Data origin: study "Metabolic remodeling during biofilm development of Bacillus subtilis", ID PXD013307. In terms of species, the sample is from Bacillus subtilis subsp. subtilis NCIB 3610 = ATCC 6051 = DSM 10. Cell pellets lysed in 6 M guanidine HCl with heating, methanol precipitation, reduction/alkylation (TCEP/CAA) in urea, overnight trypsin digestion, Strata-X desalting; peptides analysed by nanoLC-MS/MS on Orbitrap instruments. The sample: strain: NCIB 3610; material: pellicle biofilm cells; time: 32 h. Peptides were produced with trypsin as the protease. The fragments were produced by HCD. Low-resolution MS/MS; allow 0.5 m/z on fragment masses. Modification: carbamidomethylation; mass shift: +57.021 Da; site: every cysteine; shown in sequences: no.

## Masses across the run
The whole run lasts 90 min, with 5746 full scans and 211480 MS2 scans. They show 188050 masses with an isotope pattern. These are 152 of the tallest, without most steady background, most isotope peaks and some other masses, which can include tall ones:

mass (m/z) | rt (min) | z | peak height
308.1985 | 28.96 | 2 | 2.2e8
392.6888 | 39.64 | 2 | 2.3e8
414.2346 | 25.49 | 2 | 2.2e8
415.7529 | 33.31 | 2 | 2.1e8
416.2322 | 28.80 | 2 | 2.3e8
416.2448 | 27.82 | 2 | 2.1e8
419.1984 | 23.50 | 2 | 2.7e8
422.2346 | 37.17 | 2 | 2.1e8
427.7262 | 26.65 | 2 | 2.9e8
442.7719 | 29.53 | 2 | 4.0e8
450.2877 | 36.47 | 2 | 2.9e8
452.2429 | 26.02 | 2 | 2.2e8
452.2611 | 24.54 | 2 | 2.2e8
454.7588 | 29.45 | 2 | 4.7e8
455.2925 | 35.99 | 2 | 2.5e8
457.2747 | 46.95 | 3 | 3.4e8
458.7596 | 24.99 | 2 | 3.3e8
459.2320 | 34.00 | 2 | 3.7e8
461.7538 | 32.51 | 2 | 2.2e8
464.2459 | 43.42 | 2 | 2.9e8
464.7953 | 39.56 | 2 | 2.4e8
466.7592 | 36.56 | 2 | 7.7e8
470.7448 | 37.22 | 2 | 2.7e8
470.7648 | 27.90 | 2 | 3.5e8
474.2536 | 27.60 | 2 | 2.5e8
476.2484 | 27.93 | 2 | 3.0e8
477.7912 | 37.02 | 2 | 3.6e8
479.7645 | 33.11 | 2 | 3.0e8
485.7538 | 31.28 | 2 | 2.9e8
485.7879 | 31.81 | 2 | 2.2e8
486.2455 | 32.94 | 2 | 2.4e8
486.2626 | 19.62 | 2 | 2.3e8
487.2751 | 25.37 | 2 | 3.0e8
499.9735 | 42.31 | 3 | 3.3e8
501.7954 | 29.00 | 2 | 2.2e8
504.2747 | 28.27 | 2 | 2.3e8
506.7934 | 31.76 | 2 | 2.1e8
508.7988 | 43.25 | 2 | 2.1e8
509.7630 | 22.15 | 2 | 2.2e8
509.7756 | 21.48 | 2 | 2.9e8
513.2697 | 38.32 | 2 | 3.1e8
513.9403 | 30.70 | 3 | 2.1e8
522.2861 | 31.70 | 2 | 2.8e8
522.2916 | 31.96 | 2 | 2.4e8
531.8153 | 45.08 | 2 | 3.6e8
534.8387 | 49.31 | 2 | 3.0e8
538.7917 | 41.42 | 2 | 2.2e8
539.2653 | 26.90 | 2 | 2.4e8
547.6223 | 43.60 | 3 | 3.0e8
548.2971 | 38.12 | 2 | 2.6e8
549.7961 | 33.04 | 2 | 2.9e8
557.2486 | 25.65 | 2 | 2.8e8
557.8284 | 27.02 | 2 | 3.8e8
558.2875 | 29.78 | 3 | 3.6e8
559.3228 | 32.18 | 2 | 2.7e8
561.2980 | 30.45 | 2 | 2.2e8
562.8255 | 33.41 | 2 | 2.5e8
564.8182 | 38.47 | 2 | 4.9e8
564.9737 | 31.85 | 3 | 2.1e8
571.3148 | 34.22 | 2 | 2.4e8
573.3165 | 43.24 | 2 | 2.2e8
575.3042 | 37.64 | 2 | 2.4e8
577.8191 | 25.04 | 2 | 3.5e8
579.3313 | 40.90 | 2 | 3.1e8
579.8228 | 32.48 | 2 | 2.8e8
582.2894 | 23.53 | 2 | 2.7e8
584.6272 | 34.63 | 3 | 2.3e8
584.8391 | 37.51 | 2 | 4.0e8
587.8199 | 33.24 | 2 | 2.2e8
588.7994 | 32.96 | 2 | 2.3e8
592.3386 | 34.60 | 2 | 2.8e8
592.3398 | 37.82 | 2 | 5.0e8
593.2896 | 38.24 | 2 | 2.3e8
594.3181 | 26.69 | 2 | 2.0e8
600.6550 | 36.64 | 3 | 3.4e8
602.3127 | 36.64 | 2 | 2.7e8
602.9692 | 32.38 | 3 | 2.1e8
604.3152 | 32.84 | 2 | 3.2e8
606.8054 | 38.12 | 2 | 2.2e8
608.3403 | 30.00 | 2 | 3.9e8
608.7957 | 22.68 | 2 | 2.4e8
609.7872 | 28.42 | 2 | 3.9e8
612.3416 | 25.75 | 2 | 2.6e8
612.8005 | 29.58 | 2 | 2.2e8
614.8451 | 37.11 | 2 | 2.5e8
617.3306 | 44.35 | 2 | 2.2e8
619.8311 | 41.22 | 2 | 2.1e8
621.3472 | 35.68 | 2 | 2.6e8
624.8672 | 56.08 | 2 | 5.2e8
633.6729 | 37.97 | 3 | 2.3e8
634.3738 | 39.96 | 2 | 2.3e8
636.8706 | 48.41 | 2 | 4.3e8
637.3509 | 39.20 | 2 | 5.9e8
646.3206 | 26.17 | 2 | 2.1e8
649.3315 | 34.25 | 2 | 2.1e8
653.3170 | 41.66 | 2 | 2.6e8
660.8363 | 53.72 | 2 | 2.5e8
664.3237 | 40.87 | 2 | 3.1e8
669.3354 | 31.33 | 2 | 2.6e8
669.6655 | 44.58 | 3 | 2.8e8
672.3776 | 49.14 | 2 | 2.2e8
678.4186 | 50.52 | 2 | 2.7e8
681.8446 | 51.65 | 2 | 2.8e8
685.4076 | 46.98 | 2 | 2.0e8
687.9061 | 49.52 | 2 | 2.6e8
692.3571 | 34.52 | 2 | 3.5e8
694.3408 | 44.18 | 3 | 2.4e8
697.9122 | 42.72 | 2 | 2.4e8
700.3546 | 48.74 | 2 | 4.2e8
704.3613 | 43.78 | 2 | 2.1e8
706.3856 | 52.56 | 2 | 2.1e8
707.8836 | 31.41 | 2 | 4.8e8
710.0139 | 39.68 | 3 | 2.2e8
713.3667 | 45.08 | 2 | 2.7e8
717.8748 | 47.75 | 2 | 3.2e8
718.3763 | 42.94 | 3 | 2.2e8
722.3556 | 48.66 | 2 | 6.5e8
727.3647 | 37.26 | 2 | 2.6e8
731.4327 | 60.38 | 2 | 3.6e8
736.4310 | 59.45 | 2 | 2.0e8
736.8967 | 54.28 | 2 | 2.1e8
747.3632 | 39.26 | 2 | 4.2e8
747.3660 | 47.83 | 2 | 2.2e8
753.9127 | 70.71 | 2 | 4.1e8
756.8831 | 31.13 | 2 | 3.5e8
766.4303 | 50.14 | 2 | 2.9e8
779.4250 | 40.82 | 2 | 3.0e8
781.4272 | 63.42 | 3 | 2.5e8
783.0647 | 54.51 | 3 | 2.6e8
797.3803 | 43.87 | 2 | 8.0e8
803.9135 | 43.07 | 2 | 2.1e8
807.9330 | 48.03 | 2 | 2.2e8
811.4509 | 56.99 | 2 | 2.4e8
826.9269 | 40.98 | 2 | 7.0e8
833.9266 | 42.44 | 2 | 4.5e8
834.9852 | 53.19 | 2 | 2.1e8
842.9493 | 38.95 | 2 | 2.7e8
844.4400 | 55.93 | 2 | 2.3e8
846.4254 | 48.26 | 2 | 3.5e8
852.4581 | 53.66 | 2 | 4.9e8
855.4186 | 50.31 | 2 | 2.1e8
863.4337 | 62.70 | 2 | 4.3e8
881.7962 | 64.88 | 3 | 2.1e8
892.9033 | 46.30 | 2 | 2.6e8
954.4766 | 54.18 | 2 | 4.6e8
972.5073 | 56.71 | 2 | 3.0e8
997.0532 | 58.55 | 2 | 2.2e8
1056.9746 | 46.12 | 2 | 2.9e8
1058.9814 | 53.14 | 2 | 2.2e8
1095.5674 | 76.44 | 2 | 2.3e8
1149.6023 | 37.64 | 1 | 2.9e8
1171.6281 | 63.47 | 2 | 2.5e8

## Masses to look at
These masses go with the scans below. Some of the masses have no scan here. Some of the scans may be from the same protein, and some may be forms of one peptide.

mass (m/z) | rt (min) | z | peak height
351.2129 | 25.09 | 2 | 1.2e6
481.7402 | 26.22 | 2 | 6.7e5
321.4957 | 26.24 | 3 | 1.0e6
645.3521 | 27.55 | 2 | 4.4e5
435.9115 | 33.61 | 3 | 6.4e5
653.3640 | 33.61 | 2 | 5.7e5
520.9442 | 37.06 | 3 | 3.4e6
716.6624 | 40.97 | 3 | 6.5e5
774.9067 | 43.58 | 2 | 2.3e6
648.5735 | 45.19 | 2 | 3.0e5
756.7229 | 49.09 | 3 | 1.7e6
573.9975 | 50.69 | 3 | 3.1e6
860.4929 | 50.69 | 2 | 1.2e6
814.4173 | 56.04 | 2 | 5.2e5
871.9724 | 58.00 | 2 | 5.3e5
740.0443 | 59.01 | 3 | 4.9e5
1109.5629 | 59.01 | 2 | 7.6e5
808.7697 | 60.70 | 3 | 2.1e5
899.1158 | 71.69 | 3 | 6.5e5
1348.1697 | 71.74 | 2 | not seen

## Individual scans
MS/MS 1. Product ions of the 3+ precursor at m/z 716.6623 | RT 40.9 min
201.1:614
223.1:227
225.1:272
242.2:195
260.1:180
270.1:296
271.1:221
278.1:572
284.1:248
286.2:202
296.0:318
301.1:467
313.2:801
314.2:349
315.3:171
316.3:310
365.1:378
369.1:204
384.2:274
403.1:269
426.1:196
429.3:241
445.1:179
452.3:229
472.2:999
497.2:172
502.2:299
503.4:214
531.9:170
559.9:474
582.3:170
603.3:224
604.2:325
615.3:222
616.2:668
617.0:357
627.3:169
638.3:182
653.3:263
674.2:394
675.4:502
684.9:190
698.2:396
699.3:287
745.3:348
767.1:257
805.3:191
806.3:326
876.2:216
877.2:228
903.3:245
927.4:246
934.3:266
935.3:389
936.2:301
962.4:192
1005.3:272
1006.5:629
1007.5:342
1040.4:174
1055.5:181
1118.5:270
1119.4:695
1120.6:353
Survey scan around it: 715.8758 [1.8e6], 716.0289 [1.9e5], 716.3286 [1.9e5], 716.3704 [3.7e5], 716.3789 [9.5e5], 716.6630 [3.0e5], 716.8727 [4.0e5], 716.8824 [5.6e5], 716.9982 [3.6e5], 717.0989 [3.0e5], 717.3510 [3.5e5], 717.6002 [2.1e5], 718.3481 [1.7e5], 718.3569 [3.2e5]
Assignments: 278.1 y2, 365.1 y3, 502.2 y4, 615.3 y5, 301.1 b2, 616.2 b5, 745.3 b6, 767.1 b12^2, 935.3 b15^2, 260.1 y2-H2O, 927.4 b8-H2O, 627.3 b10-H2O^2
Putative peptide: YHSNNEISYYNFLHSMK at M+1
Confidence in the match: good, 95%
Runners-up: none found

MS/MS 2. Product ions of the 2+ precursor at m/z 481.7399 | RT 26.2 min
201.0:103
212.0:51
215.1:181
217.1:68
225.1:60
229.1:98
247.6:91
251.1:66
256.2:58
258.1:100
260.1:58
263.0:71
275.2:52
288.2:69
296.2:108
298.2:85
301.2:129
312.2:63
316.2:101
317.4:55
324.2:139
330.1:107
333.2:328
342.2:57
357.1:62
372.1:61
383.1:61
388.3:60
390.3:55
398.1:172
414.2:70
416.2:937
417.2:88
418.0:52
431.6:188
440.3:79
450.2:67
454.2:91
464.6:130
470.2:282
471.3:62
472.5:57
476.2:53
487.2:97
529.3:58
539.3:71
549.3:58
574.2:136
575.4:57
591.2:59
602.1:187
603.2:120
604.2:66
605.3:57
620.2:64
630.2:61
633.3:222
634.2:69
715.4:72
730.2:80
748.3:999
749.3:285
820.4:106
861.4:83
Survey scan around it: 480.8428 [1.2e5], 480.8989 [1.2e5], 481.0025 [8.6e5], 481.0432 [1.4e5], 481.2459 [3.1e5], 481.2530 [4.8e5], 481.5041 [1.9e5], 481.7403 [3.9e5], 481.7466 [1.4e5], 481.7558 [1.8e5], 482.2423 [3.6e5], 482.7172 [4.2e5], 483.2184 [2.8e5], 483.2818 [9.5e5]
Assignments: 333.2 y2, 470.2 y3, 633.3 y4, 748.3 y5, 861.4 y6, 215.1 b2, 330.1 b3, 630.2 b5, 316.2 y2-NH3, 312.2 b3-H2O, 471.3 y3 iso1, 634.2 y4 iso1, 749.3 y5 iso1
Putative peptide: TIDYHWK
Confidence in the match: firm, 98%
Runners-up: none found

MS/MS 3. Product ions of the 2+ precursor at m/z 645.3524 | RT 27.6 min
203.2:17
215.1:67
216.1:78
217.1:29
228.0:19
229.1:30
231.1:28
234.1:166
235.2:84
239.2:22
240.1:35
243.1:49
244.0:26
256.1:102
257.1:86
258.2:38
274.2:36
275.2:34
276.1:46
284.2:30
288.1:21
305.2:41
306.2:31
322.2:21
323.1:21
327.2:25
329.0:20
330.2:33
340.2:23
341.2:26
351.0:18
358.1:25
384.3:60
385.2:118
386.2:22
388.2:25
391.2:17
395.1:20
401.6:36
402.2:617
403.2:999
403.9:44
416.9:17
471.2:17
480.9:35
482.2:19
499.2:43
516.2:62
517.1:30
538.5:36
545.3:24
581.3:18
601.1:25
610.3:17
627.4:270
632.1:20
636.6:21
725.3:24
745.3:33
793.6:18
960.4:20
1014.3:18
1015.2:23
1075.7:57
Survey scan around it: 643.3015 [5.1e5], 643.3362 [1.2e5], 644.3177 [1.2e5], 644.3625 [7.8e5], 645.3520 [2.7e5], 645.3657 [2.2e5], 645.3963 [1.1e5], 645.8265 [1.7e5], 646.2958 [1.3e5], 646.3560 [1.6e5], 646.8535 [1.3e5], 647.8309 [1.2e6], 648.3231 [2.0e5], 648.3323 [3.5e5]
Assignments: 388.2 y3, 960.4 y8, 1075.7 y9, 215.1 b2, 330.2 b3, 545.3 b5
Putative peptide: TIDSKLDELQK
Confidence in the match: good, 90%
Runners-up: none found

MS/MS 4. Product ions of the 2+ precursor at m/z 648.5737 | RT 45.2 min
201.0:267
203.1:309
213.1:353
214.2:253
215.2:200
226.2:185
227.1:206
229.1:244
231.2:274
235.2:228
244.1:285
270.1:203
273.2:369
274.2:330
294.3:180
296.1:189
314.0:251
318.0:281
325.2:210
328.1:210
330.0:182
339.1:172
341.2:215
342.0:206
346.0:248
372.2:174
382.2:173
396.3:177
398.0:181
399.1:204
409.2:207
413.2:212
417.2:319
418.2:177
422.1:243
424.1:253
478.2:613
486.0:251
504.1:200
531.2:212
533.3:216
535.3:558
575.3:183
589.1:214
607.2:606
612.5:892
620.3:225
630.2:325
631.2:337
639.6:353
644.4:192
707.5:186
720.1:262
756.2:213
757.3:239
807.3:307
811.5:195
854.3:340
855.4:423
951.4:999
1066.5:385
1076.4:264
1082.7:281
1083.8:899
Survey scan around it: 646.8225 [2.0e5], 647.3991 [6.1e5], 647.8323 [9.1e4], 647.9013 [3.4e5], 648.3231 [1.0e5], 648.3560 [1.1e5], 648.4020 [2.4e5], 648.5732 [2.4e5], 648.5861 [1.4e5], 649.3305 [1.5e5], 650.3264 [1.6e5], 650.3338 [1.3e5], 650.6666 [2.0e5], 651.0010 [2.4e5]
Assignments: nothing assigned
Putative peptide: unassigned

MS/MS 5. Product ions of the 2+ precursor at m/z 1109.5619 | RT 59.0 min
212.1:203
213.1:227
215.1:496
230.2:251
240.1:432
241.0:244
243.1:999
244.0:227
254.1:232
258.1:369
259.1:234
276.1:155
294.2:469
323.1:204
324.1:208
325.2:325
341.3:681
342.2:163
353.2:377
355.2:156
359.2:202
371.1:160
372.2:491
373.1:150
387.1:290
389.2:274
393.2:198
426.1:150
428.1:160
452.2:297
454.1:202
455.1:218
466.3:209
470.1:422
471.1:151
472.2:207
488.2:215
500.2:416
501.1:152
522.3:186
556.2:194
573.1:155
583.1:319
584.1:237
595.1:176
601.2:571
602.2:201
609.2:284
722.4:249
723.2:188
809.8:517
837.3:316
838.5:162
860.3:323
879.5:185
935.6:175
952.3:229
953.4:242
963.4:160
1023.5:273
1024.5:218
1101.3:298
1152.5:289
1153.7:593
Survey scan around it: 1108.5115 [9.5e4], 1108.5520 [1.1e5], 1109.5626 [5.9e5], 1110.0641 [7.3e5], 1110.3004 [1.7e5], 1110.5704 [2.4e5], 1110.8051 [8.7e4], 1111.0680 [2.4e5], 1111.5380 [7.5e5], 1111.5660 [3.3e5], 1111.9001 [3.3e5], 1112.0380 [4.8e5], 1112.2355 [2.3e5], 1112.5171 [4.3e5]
Assignments: 294.2 y2, 393.2 y3, 522.3 y4, 609.2 y5, 722.4 y6, 952.3 y8, 1023.5 y9, 1152.5 y10, 809.8 y15^2, 860.3 y16^2, 243.1 b2, 372.2 b3, 500.2 b4, 601.2 b5, 953.4 b9, 276.1 y2-H2O, 215.1 a2, 472.2 a4, 573.1 a5, 837.3 y7 or b8-NH3, 373.1 b3 iso1, 501.1 b4 iso1, 602.2 b5 iso1, 1024.5 y9 iso1
Putative peptide: IEEQTPVGVLEADDLSEVFK
Confidence in the match: firm, 99%
Runners-up: none found

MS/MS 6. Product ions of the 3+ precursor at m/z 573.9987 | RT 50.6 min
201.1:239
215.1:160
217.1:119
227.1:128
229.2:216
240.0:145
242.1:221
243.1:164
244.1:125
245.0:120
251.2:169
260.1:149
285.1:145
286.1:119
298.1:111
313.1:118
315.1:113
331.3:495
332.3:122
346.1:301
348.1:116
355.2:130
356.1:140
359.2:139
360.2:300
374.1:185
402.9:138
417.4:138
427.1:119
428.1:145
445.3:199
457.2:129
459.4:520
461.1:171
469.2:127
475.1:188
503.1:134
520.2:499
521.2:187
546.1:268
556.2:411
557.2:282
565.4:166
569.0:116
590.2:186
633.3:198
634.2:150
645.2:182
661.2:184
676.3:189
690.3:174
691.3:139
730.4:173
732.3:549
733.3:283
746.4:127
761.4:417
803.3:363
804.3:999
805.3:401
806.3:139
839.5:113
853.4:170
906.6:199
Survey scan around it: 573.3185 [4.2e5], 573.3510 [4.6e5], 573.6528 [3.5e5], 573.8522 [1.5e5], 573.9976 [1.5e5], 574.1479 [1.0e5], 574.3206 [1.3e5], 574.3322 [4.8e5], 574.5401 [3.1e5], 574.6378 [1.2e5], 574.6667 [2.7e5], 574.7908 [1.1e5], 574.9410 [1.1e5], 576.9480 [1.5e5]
Assignments: 331.3 y3, 445.3 y4, 645.2 y6, 732.3 y7, 803.3 y8, 251.2 b2, 520.2 b5, 633.3 b6, 690.3 b7, 346.1 b7^2, 804.3 b8, 402.9 b8^2, 459.4 b9^2, 313.1 y3-H2O, 427.1 y4-H2O, 521.2 b5 iso1, 733.3 y7 iso1, 805.3 b8 iso1
Putative peptide: HLGLVLGNLASSLNPSK
Confidence in the match: firm, 99%
Runners-up: none found

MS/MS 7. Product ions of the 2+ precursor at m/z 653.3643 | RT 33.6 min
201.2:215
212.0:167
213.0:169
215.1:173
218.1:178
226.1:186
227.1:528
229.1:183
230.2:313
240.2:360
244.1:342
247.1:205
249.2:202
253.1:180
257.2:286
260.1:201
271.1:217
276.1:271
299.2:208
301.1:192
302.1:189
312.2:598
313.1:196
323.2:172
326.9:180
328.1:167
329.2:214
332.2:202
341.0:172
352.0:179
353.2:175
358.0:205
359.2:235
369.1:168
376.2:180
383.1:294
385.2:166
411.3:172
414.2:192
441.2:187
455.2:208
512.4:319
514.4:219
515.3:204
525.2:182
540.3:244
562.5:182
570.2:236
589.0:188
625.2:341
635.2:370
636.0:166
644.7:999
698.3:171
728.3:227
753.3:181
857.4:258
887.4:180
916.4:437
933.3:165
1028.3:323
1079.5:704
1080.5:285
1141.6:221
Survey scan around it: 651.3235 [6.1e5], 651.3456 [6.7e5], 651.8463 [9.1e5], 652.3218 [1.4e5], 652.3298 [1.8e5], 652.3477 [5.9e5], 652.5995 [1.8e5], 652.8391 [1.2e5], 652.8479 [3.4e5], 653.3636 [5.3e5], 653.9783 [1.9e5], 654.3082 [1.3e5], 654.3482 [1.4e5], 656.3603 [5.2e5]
Assignments: 383.1 y3, 625.2 y5, 753.3 y6, 916.4 y7, 1079.5 y8, 540.3 y8^2, 227.1 b2, 229.1 y2-NH3, 1141.6 b9-H2O, 525.2 a4, 644.7 prec-H2O^2, 1080.5 y8 iso1
Putative peptide: IIYYQLEHVK
Confidence in the match: firm, 99%
Runners-up: none found

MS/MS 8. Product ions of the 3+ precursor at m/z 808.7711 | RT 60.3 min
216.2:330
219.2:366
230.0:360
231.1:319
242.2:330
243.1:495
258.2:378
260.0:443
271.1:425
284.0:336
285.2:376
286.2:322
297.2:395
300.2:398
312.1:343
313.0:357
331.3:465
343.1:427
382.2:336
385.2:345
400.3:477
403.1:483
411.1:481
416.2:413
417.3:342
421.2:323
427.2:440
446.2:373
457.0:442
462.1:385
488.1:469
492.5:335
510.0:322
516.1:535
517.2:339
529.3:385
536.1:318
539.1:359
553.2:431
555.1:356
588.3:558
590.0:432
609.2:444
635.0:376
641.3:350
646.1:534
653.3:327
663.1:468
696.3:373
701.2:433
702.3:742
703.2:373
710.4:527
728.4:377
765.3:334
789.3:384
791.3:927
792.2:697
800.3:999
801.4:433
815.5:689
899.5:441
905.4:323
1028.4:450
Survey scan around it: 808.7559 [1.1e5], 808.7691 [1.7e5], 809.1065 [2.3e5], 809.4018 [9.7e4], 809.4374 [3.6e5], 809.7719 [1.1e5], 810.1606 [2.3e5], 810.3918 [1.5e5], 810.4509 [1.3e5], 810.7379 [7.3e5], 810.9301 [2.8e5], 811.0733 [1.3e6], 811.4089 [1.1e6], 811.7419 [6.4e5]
Assignments: 331.3 y3, 588.3 y5, 702.3 y7, 815.5 y8, 271.1 b3, 641.3 b7, 728.4 b8, 243.1 a3, 703.2 y7 iso1
Putative peptide: AAQAADISIAALGNDAGVIGGAWIAK
Confidence in the match: good, 90%
Runners-up: none found

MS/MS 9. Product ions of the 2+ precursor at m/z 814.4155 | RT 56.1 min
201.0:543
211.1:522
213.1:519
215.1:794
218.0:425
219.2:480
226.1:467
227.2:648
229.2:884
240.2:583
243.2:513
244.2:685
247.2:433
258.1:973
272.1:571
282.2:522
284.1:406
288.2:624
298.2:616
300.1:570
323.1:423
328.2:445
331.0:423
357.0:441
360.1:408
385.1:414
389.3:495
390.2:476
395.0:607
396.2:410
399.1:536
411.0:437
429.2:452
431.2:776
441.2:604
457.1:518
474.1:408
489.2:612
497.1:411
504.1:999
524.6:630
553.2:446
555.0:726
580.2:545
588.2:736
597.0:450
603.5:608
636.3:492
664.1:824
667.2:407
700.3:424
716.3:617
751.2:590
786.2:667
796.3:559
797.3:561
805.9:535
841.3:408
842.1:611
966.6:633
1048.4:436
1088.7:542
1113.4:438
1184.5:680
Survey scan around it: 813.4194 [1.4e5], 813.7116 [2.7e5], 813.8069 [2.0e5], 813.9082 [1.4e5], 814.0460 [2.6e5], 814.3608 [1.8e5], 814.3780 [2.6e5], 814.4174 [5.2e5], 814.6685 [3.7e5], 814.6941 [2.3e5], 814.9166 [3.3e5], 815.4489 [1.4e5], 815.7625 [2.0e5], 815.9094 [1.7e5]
Assignments: nothing assigned
Putative peptide: no reliable match

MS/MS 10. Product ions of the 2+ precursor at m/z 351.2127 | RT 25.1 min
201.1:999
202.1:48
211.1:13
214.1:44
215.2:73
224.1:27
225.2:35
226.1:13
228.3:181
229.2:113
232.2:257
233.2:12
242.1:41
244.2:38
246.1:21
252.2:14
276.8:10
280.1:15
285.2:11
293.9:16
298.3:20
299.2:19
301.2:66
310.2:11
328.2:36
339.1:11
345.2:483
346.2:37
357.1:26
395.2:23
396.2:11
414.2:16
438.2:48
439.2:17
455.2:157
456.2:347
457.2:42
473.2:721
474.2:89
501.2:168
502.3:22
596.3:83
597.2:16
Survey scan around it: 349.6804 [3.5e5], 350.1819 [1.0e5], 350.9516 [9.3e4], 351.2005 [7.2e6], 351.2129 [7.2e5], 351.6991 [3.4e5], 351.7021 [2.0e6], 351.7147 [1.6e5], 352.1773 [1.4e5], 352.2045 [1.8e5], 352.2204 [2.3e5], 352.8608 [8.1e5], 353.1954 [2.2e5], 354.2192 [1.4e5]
Assignments: 244.2 y2, 301.2 y3, 501.2 y5, 201.1 b2, 596.3 y6-H2O, 502.3 y5 iso1, 597.2 y6-H2O iso1
Putative peptide: SISLGPK
Confidence in the match: good, 90%
Runners-up: none found

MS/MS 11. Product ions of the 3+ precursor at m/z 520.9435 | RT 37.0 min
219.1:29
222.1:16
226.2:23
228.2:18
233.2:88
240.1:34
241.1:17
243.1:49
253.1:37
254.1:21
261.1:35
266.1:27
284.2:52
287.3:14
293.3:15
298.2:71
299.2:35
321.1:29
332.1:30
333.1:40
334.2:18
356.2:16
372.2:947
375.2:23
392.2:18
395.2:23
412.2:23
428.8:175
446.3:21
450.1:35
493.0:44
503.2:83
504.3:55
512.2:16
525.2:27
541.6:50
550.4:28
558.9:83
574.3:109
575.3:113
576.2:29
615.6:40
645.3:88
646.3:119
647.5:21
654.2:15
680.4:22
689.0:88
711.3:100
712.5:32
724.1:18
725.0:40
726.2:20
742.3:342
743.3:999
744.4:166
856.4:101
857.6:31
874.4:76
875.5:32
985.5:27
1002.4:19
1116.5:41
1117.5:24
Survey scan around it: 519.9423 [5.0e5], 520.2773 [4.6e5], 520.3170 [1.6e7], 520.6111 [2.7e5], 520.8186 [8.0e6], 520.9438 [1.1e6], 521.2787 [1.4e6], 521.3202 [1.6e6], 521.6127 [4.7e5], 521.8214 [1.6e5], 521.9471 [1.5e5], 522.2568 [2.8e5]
Assignments: 284.2 y2, 412.2 y3, 711.3 y6, 874.4 y7, 1002.4 y8, 1116.5 y9, 558.9 y9^2, 689.0 y11^2, 332.1 b3, 575.3 b10^2, 266.1 y2-H2O, 395.2 y3-NH3, 856.4 y7-H2O, 428.8 y7-H2O^2, 857.6 y7-H2O iso1, 875.5 y7 iso1, 1117.5 y9 iso1
Putative peptide: LAFINQYGEIQHK
Confidence in the match: firm, 99%
Runners-up: none found

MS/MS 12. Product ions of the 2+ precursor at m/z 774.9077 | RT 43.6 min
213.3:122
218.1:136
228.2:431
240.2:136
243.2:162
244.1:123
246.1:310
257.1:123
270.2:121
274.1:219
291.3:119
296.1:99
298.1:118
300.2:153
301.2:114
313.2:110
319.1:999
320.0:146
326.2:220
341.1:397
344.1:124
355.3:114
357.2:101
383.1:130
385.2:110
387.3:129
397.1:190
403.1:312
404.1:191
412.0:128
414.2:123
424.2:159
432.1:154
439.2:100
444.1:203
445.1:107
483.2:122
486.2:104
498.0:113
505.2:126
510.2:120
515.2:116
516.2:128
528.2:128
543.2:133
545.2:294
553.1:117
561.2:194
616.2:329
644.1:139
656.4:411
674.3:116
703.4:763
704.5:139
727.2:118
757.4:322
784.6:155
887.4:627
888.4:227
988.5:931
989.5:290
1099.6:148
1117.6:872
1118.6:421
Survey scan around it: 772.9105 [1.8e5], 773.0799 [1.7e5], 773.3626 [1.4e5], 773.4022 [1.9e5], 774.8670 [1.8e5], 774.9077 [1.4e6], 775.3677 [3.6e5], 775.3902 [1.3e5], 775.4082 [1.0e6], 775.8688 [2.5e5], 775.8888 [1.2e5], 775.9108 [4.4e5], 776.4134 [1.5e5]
Assignments: 274.1 y2, 387.3 y3, 444.1 y4, 545.2 y5, 616.2 y6, 703.4 y7, 887.4 y9, 988.5 y10, 1117.6 y11, 319.1 b3, 432.1 b4, 561.2 b5, 257.1 y2-NH3, 528.2 y5-NH3, 1099.6 y11-H2O, 414.2 b4-H2O, 543.2 b5-H2O, 644.1 b6-H2O, 757.4 b7-H2O or y8-NH3, 704.5 y7 iso1, 888.4 y9 iso1, 989.5 y10 iso1, 1118.6 y11 iso1
Putative peptide: TGCIETIASATGIVR
Confidence in the match: firm, 99%
Runners-up: none found

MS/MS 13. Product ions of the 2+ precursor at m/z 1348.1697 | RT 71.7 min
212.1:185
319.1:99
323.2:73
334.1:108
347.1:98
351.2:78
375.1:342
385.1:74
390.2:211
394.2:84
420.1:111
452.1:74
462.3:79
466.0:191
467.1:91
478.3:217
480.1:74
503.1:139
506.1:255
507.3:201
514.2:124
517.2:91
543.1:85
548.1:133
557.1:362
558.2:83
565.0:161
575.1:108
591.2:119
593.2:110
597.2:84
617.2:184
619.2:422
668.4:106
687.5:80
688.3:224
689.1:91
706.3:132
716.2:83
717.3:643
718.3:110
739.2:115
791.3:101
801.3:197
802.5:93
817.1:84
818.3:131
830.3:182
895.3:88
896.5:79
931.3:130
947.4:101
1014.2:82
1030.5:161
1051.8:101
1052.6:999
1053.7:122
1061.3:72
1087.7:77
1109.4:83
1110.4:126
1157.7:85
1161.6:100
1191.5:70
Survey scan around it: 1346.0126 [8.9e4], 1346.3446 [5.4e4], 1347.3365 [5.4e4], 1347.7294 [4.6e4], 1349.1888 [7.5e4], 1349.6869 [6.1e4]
Assignments: 390.2 y3, 503.1 y4, 617.2 y5, 716.2 y6, 1109.4 y9, 1087.7 y21^2, 334.1 b3, 593.2 b6, 1191.5 y10-NH3, 575.1 b6-H2O, 1030.5 a11, 1161.6 a12
Putative peptide: YIGMGAPGPVDMAAGVVYETVNLGWK
Confidence in the match: good, 90%
Runners-up: none found

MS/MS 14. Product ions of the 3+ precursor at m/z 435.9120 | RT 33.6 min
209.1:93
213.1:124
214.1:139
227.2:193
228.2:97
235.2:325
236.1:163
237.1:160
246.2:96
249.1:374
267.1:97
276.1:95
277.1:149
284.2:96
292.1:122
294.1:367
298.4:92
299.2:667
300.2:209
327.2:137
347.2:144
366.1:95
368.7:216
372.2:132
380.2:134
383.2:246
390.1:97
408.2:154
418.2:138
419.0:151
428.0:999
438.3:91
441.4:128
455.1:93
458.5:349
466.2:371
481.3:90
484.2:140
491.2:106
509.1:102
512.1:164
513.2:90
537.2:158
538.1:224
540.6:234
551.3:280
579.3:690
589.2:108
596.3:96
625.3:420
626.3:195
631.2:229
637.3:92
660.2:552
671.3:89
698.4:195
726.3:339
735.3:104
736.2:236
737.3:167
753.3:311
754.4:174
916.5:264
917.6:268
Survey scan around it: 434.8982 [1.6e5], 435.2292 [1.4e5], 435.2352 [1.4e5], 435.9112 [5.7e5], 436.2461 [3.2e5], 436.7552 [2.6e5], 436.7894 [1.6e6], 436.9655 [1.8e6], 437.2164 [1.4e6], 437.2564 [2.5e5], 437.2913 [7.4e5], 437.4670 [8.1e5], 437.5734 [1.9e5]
Same neutral mass as scan 7, in a different charge state and at about the same time. The peaks in common include scan 7's b2, y3, y5, y6 and y7.
Assignments: 246.2 y2, 383.2 y3, 512.1 y4, 625.3 y5, 753.3 y6, 916.5 y7, 458.5 y7^2, 227.2 b2, 390.1 b3, 372.2 b3-H2O, 209.1 b2-H2O or y5^3, 626.3 y5 iso1, 754.4 y6 iso1
Putative peptide: IIYYQLEHVK
Confidence in the match: firm, 99%
Runners-up: none found

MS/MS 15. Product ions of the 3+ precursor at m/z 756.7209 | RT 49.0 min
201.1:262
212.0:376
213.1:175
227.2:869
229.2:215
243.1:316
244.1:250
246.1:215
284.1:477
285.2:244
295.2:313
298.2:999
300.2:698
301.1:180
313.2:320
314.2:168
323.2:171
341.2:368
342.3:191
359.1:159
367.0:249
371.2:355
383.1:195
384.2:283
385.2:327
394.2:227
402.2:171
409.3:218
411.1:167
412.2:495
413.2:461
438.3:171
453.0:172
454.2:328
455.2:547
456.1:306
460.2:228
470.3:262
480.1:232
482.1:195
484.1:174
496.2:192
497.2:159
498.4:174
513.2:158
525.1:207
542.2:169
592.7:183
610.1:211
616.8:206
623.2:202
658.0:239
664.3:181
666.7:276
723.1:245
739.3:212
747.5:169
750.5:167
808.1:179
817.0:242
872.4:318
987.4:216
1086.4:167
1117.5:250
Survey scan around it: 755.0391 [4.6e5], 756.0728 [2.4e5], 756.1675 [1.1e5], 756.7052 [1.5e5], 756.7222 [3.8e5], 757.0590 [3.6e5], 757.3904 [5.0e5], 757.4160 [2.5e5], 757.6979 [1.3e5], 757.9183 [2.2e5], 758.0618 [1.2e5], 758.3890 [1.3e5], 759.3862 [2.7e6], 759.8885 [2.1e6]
Assignments: 246.1 y2, 359.1 y3, 460.2 y4, 623.2 y5, 409.3 y7^2, 1117.5 y10, 616.8 y11^2, 666.7 y12^2, 723.1 y13^2, 808.1 y15^2, 872.4 y16^2, 212.0 b3, 412.2 b5, 525.1 b6, 229.2 y2-NH3, 323.2 b4-H2O, 394.2 b5-H2O, 384.2 a5, 341.2 b4 or y3-H2O
Putative peptide: GGPEAIEGILVDNADGHYTIVK
Confidence in the match: firm, 99%
Runners-up: none found

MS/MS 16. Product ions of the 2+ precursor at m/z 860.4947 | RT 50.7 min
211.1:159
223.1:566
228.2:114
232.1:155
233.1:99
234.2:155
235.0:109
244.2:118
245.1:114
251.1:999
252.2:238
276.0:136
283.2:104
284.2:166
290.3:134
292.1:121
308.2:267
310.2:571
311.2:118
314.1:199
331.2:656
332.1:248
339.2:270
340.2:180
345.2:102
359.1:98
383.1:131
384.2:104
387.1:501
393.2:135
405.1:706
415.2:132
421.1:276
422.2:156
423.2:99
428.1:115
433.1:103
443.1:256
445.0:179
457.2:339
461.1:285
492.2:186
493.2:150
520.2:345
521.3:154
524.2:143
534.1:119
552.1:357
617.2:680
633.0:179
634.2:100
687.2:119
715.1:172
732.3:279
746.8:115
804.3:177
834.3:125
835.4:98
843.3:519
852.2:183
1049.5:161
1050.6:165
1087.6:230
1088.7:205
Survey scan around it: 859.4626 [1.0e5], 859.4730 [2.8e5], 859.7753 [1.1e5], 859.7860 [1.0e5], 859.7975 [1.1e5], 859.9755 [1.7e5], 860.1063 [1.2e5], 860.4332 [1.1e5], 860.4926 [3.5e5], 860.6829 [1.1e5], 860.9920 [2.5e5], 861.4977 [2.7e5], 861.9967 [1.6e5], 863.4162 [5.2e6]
Same neutral mass as scan 6, in a different charge state and at about the same time. Shared peaks include scan 6's b2, b5, b8, y3, y4 and y7.
Assignments: 234.2 y2, 331.2 y3, 445.0 y4, 732.3 y7, 1087.6 y11, 251.1 b2, 308.2 b3, 421.1 b4, 520.2 b5, 804.3 b8, 314.1 y3-NH3, 428.1 y4-NH3, 290.3 b3-H2O, 223.1 a2, 492.2 a5, 521.3 b5 iso1
Putative peptide: HLGLVLGNLASSLNPSK
Confidence in the match: firm, 99%
Runners-up: none found

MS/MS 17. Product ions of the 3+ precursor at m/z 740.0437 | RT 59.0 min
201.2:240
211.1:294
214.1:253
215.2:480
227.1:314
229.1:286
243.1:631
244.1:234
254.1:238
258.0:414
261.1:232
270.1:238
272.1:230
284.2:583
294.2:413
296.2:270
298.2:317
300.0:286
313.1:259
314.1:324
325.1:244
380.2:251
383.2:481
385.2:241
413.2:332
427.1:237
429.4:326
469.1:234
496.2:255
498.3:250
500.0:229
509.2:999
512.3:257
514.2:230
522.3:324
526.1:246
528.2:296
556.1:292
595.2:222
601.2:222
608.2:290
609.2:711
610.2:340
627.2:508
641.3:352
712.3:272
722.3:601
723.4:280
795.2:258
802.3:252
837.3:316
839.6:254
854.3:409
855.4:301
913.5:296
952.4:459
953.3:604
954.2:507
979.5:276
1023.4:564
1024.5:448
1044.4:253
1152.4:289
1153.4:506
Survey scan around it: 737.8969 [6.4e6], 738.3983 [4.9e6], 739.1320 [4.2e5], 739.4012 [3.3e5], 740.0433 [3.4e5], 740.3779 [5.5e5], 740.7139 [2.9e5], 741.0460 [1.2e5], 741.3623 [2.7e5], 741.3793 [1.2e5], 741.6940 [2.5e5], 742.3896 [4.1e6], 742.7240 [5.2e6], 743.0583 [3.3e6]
Same neutral mass as scan 5, in a different charge state and at about the same time. Shared peaks include that scan's b9, y2, y4, y5, y6, y8, y9 and y10.
Assignments: 294.2 y2, 522.3 y4, 609.2 y5, 722.3 y6, 837.3 y7, 952.4 y8, 1023.4 y9, 512.3 y9^2, 1152.4 y10, 243.1 b2, 500.0 b4, 601.2 b5, 854.3 b8, 953.3 b9, 913.5 b17^2, 979.5 y18-H2O^2, 215.2 a2, 610.2 y5 iso1, 723.4 y6 iso1, 1024.5 y9 iso1
Putative peptide: IEEQTPVGVLEADDLSEVFK
Confidence in the match: firm, 99%
Runners-up: none found

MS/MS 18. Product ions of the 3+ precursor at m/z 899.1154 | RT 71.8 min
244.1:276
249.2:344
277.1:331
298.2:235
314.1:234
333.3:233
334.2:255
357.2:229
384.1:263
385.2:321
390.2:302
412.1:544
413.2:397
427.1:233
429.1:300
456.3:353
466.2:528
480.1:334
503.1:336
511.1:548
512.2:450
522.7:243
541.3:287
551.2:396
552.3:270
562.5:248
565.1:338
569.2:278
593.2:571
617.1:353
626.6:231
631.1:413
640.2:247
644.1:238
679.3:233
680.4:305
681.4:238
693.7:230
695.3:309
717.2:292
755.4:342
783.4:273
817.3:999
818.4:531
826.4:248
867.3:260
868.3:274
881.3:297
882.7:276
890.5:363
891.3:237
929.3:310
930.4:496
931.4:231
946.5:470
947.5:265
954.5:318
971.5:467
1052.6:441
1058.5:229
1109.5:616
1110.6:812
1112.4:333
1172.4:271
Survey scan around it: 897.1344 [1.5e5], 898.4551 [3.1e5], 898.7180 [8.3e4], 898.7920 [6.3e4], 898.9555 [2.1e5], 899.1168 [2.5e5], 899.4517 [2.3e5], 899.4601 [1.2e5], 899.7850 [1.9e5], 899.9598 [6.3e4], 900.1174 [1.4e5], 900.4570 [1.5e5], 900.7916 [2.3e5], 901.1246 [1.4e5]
Same neutral mass as scan 13, in a different charge state and at about the same time. Recurring here: that scan's b3, b6, y3, y4, y5 and y9.
Assignments: 333.3 y2, 390.2 y3, 503.1 y4, 617.1 y5, 817.3 y7, 946.5 y8, 1109.5 y9, 277.1 b2, 334.2 b3, 593.2 b6, 1058.5 b11, 631.1 b13^2, 695.3 b15^2, 826.4 b9-H2O, 818.4 y7 iso1, 947.5 y8 iso1
Putative peptide: YIGMGAPGPVDMAAGVVYETVNLGWK
Confidence in the match: good, 90%
Runners-up: none found

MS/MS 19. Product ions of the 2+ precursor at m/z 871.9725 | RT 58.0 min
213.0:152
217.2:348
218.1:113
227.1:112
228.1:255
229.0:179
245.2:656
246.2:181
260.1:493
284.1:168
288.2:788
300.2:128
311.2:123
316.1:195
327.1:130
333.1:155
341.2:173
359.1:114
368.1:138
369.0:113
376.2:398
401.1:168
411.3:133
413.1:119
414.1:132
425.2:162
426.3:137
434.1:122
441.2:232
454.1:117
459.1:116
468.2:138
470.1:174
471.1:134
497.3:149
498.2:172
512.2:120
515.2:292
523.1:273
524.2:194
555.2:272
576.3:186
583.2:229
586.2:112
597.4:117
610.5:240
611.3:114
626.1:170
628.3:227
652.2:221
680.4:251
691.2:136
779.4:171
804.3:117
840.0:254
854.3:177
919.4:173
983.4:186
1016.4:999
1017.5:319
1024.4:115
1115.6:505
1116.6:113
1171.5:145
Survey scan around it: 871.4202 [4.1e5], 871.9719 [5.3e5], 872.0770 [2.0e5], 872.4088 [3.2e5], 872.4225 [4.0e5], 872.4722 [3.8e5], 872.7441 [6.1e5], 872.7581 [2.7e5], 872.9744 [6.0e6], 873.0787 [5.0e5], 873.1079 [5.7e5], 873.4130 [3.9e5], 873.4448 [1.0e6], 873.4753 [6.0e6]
Assignments: 434.1 y4, 576.3 y6, 691.2 y7, 804.3 y8, 919.4 y9, 1016.4 y10, 1115.6 y11, 288.2 b2, 401.1 b3, 515.2 b4, 628.3 b5, 497.3 b4-H2O, 498.2 b4-NH3, 260.1 a2, 1017.5 y10 iso1, 1116.6 y11 iso1
Putative peptide: TWINIVPDLDAASISK
Confidence in the match: firm, 99%
Runners-up: none found

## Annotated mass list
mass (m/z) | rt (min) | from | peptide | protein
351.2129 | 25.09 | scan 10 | SISLGPK | cotB
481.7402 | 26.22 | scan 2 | TIDYHWK | cotB
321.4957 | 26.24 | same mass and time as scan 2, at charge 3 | TIDYHWK | cotB
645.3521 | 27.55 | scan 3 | TIDSKLDELQK | glcK
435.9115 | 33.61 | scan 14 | IIYYQLEHVK | cotB
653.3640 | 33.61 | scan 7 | IIYYQLEHVK | cotB
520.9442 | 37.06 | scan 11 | LAFINQYGEIQHK | glcK
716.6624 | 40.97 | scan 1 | YHSNNEISYYNFLHSMK at M+1 | cotB
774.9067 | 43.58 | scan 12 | TGCIETIASATGIVR | glcK
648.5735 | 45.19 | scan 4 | unlabelled | -
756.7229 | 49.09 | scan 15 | GGPEAIEGILVDNADGHYTIVK | cotB
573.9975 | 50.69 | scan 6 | HLGLVLGNLASSLNPSK | glcK
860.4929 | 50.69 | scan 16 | HLGLVLGNLASSLNPSK | glcK
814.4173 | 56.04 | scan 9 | unlabelled | -
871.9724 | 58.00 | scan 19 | TWINIVPDLDAASISK | DUF3048 domain-containing protein (A0AAP1E8Q9)
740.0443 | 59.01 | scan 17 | IEEQTPVGVLEADDLSEVFK | cotB
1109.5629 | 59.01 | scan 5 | IEEQTPVGVLEADDLSEVFK | cotB
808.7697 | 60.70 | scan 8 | AAQAADISIAALGNDAGVIGGAWIAK | glcK
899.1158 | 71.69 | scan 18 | YIGMGAPGPVDMAAGVVYETVNLGWK | glcK
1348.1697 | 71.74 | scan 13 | YIGMGAPGPVDMAAGVVYETVNLGWK | glcK

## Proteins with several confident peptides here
- Scans 1, 2, 5, 7, 10, 14, 15 and 17: 6 peptides of Spore coat protein B (cotB, P07789). These scans cover residues 8-24, 58-67, 154-173, 185-206, 220-226 and 371-377 of its 380 residues.
- Scans 3, 6, 8, 11, 12, 13, 16 and 18: 6 peptides of Glucokinase (glcK, P54495). These scans cover residues 18-30, 49-59, 66-91, 180-194, 241-257 and 287-312 of its 321 residues.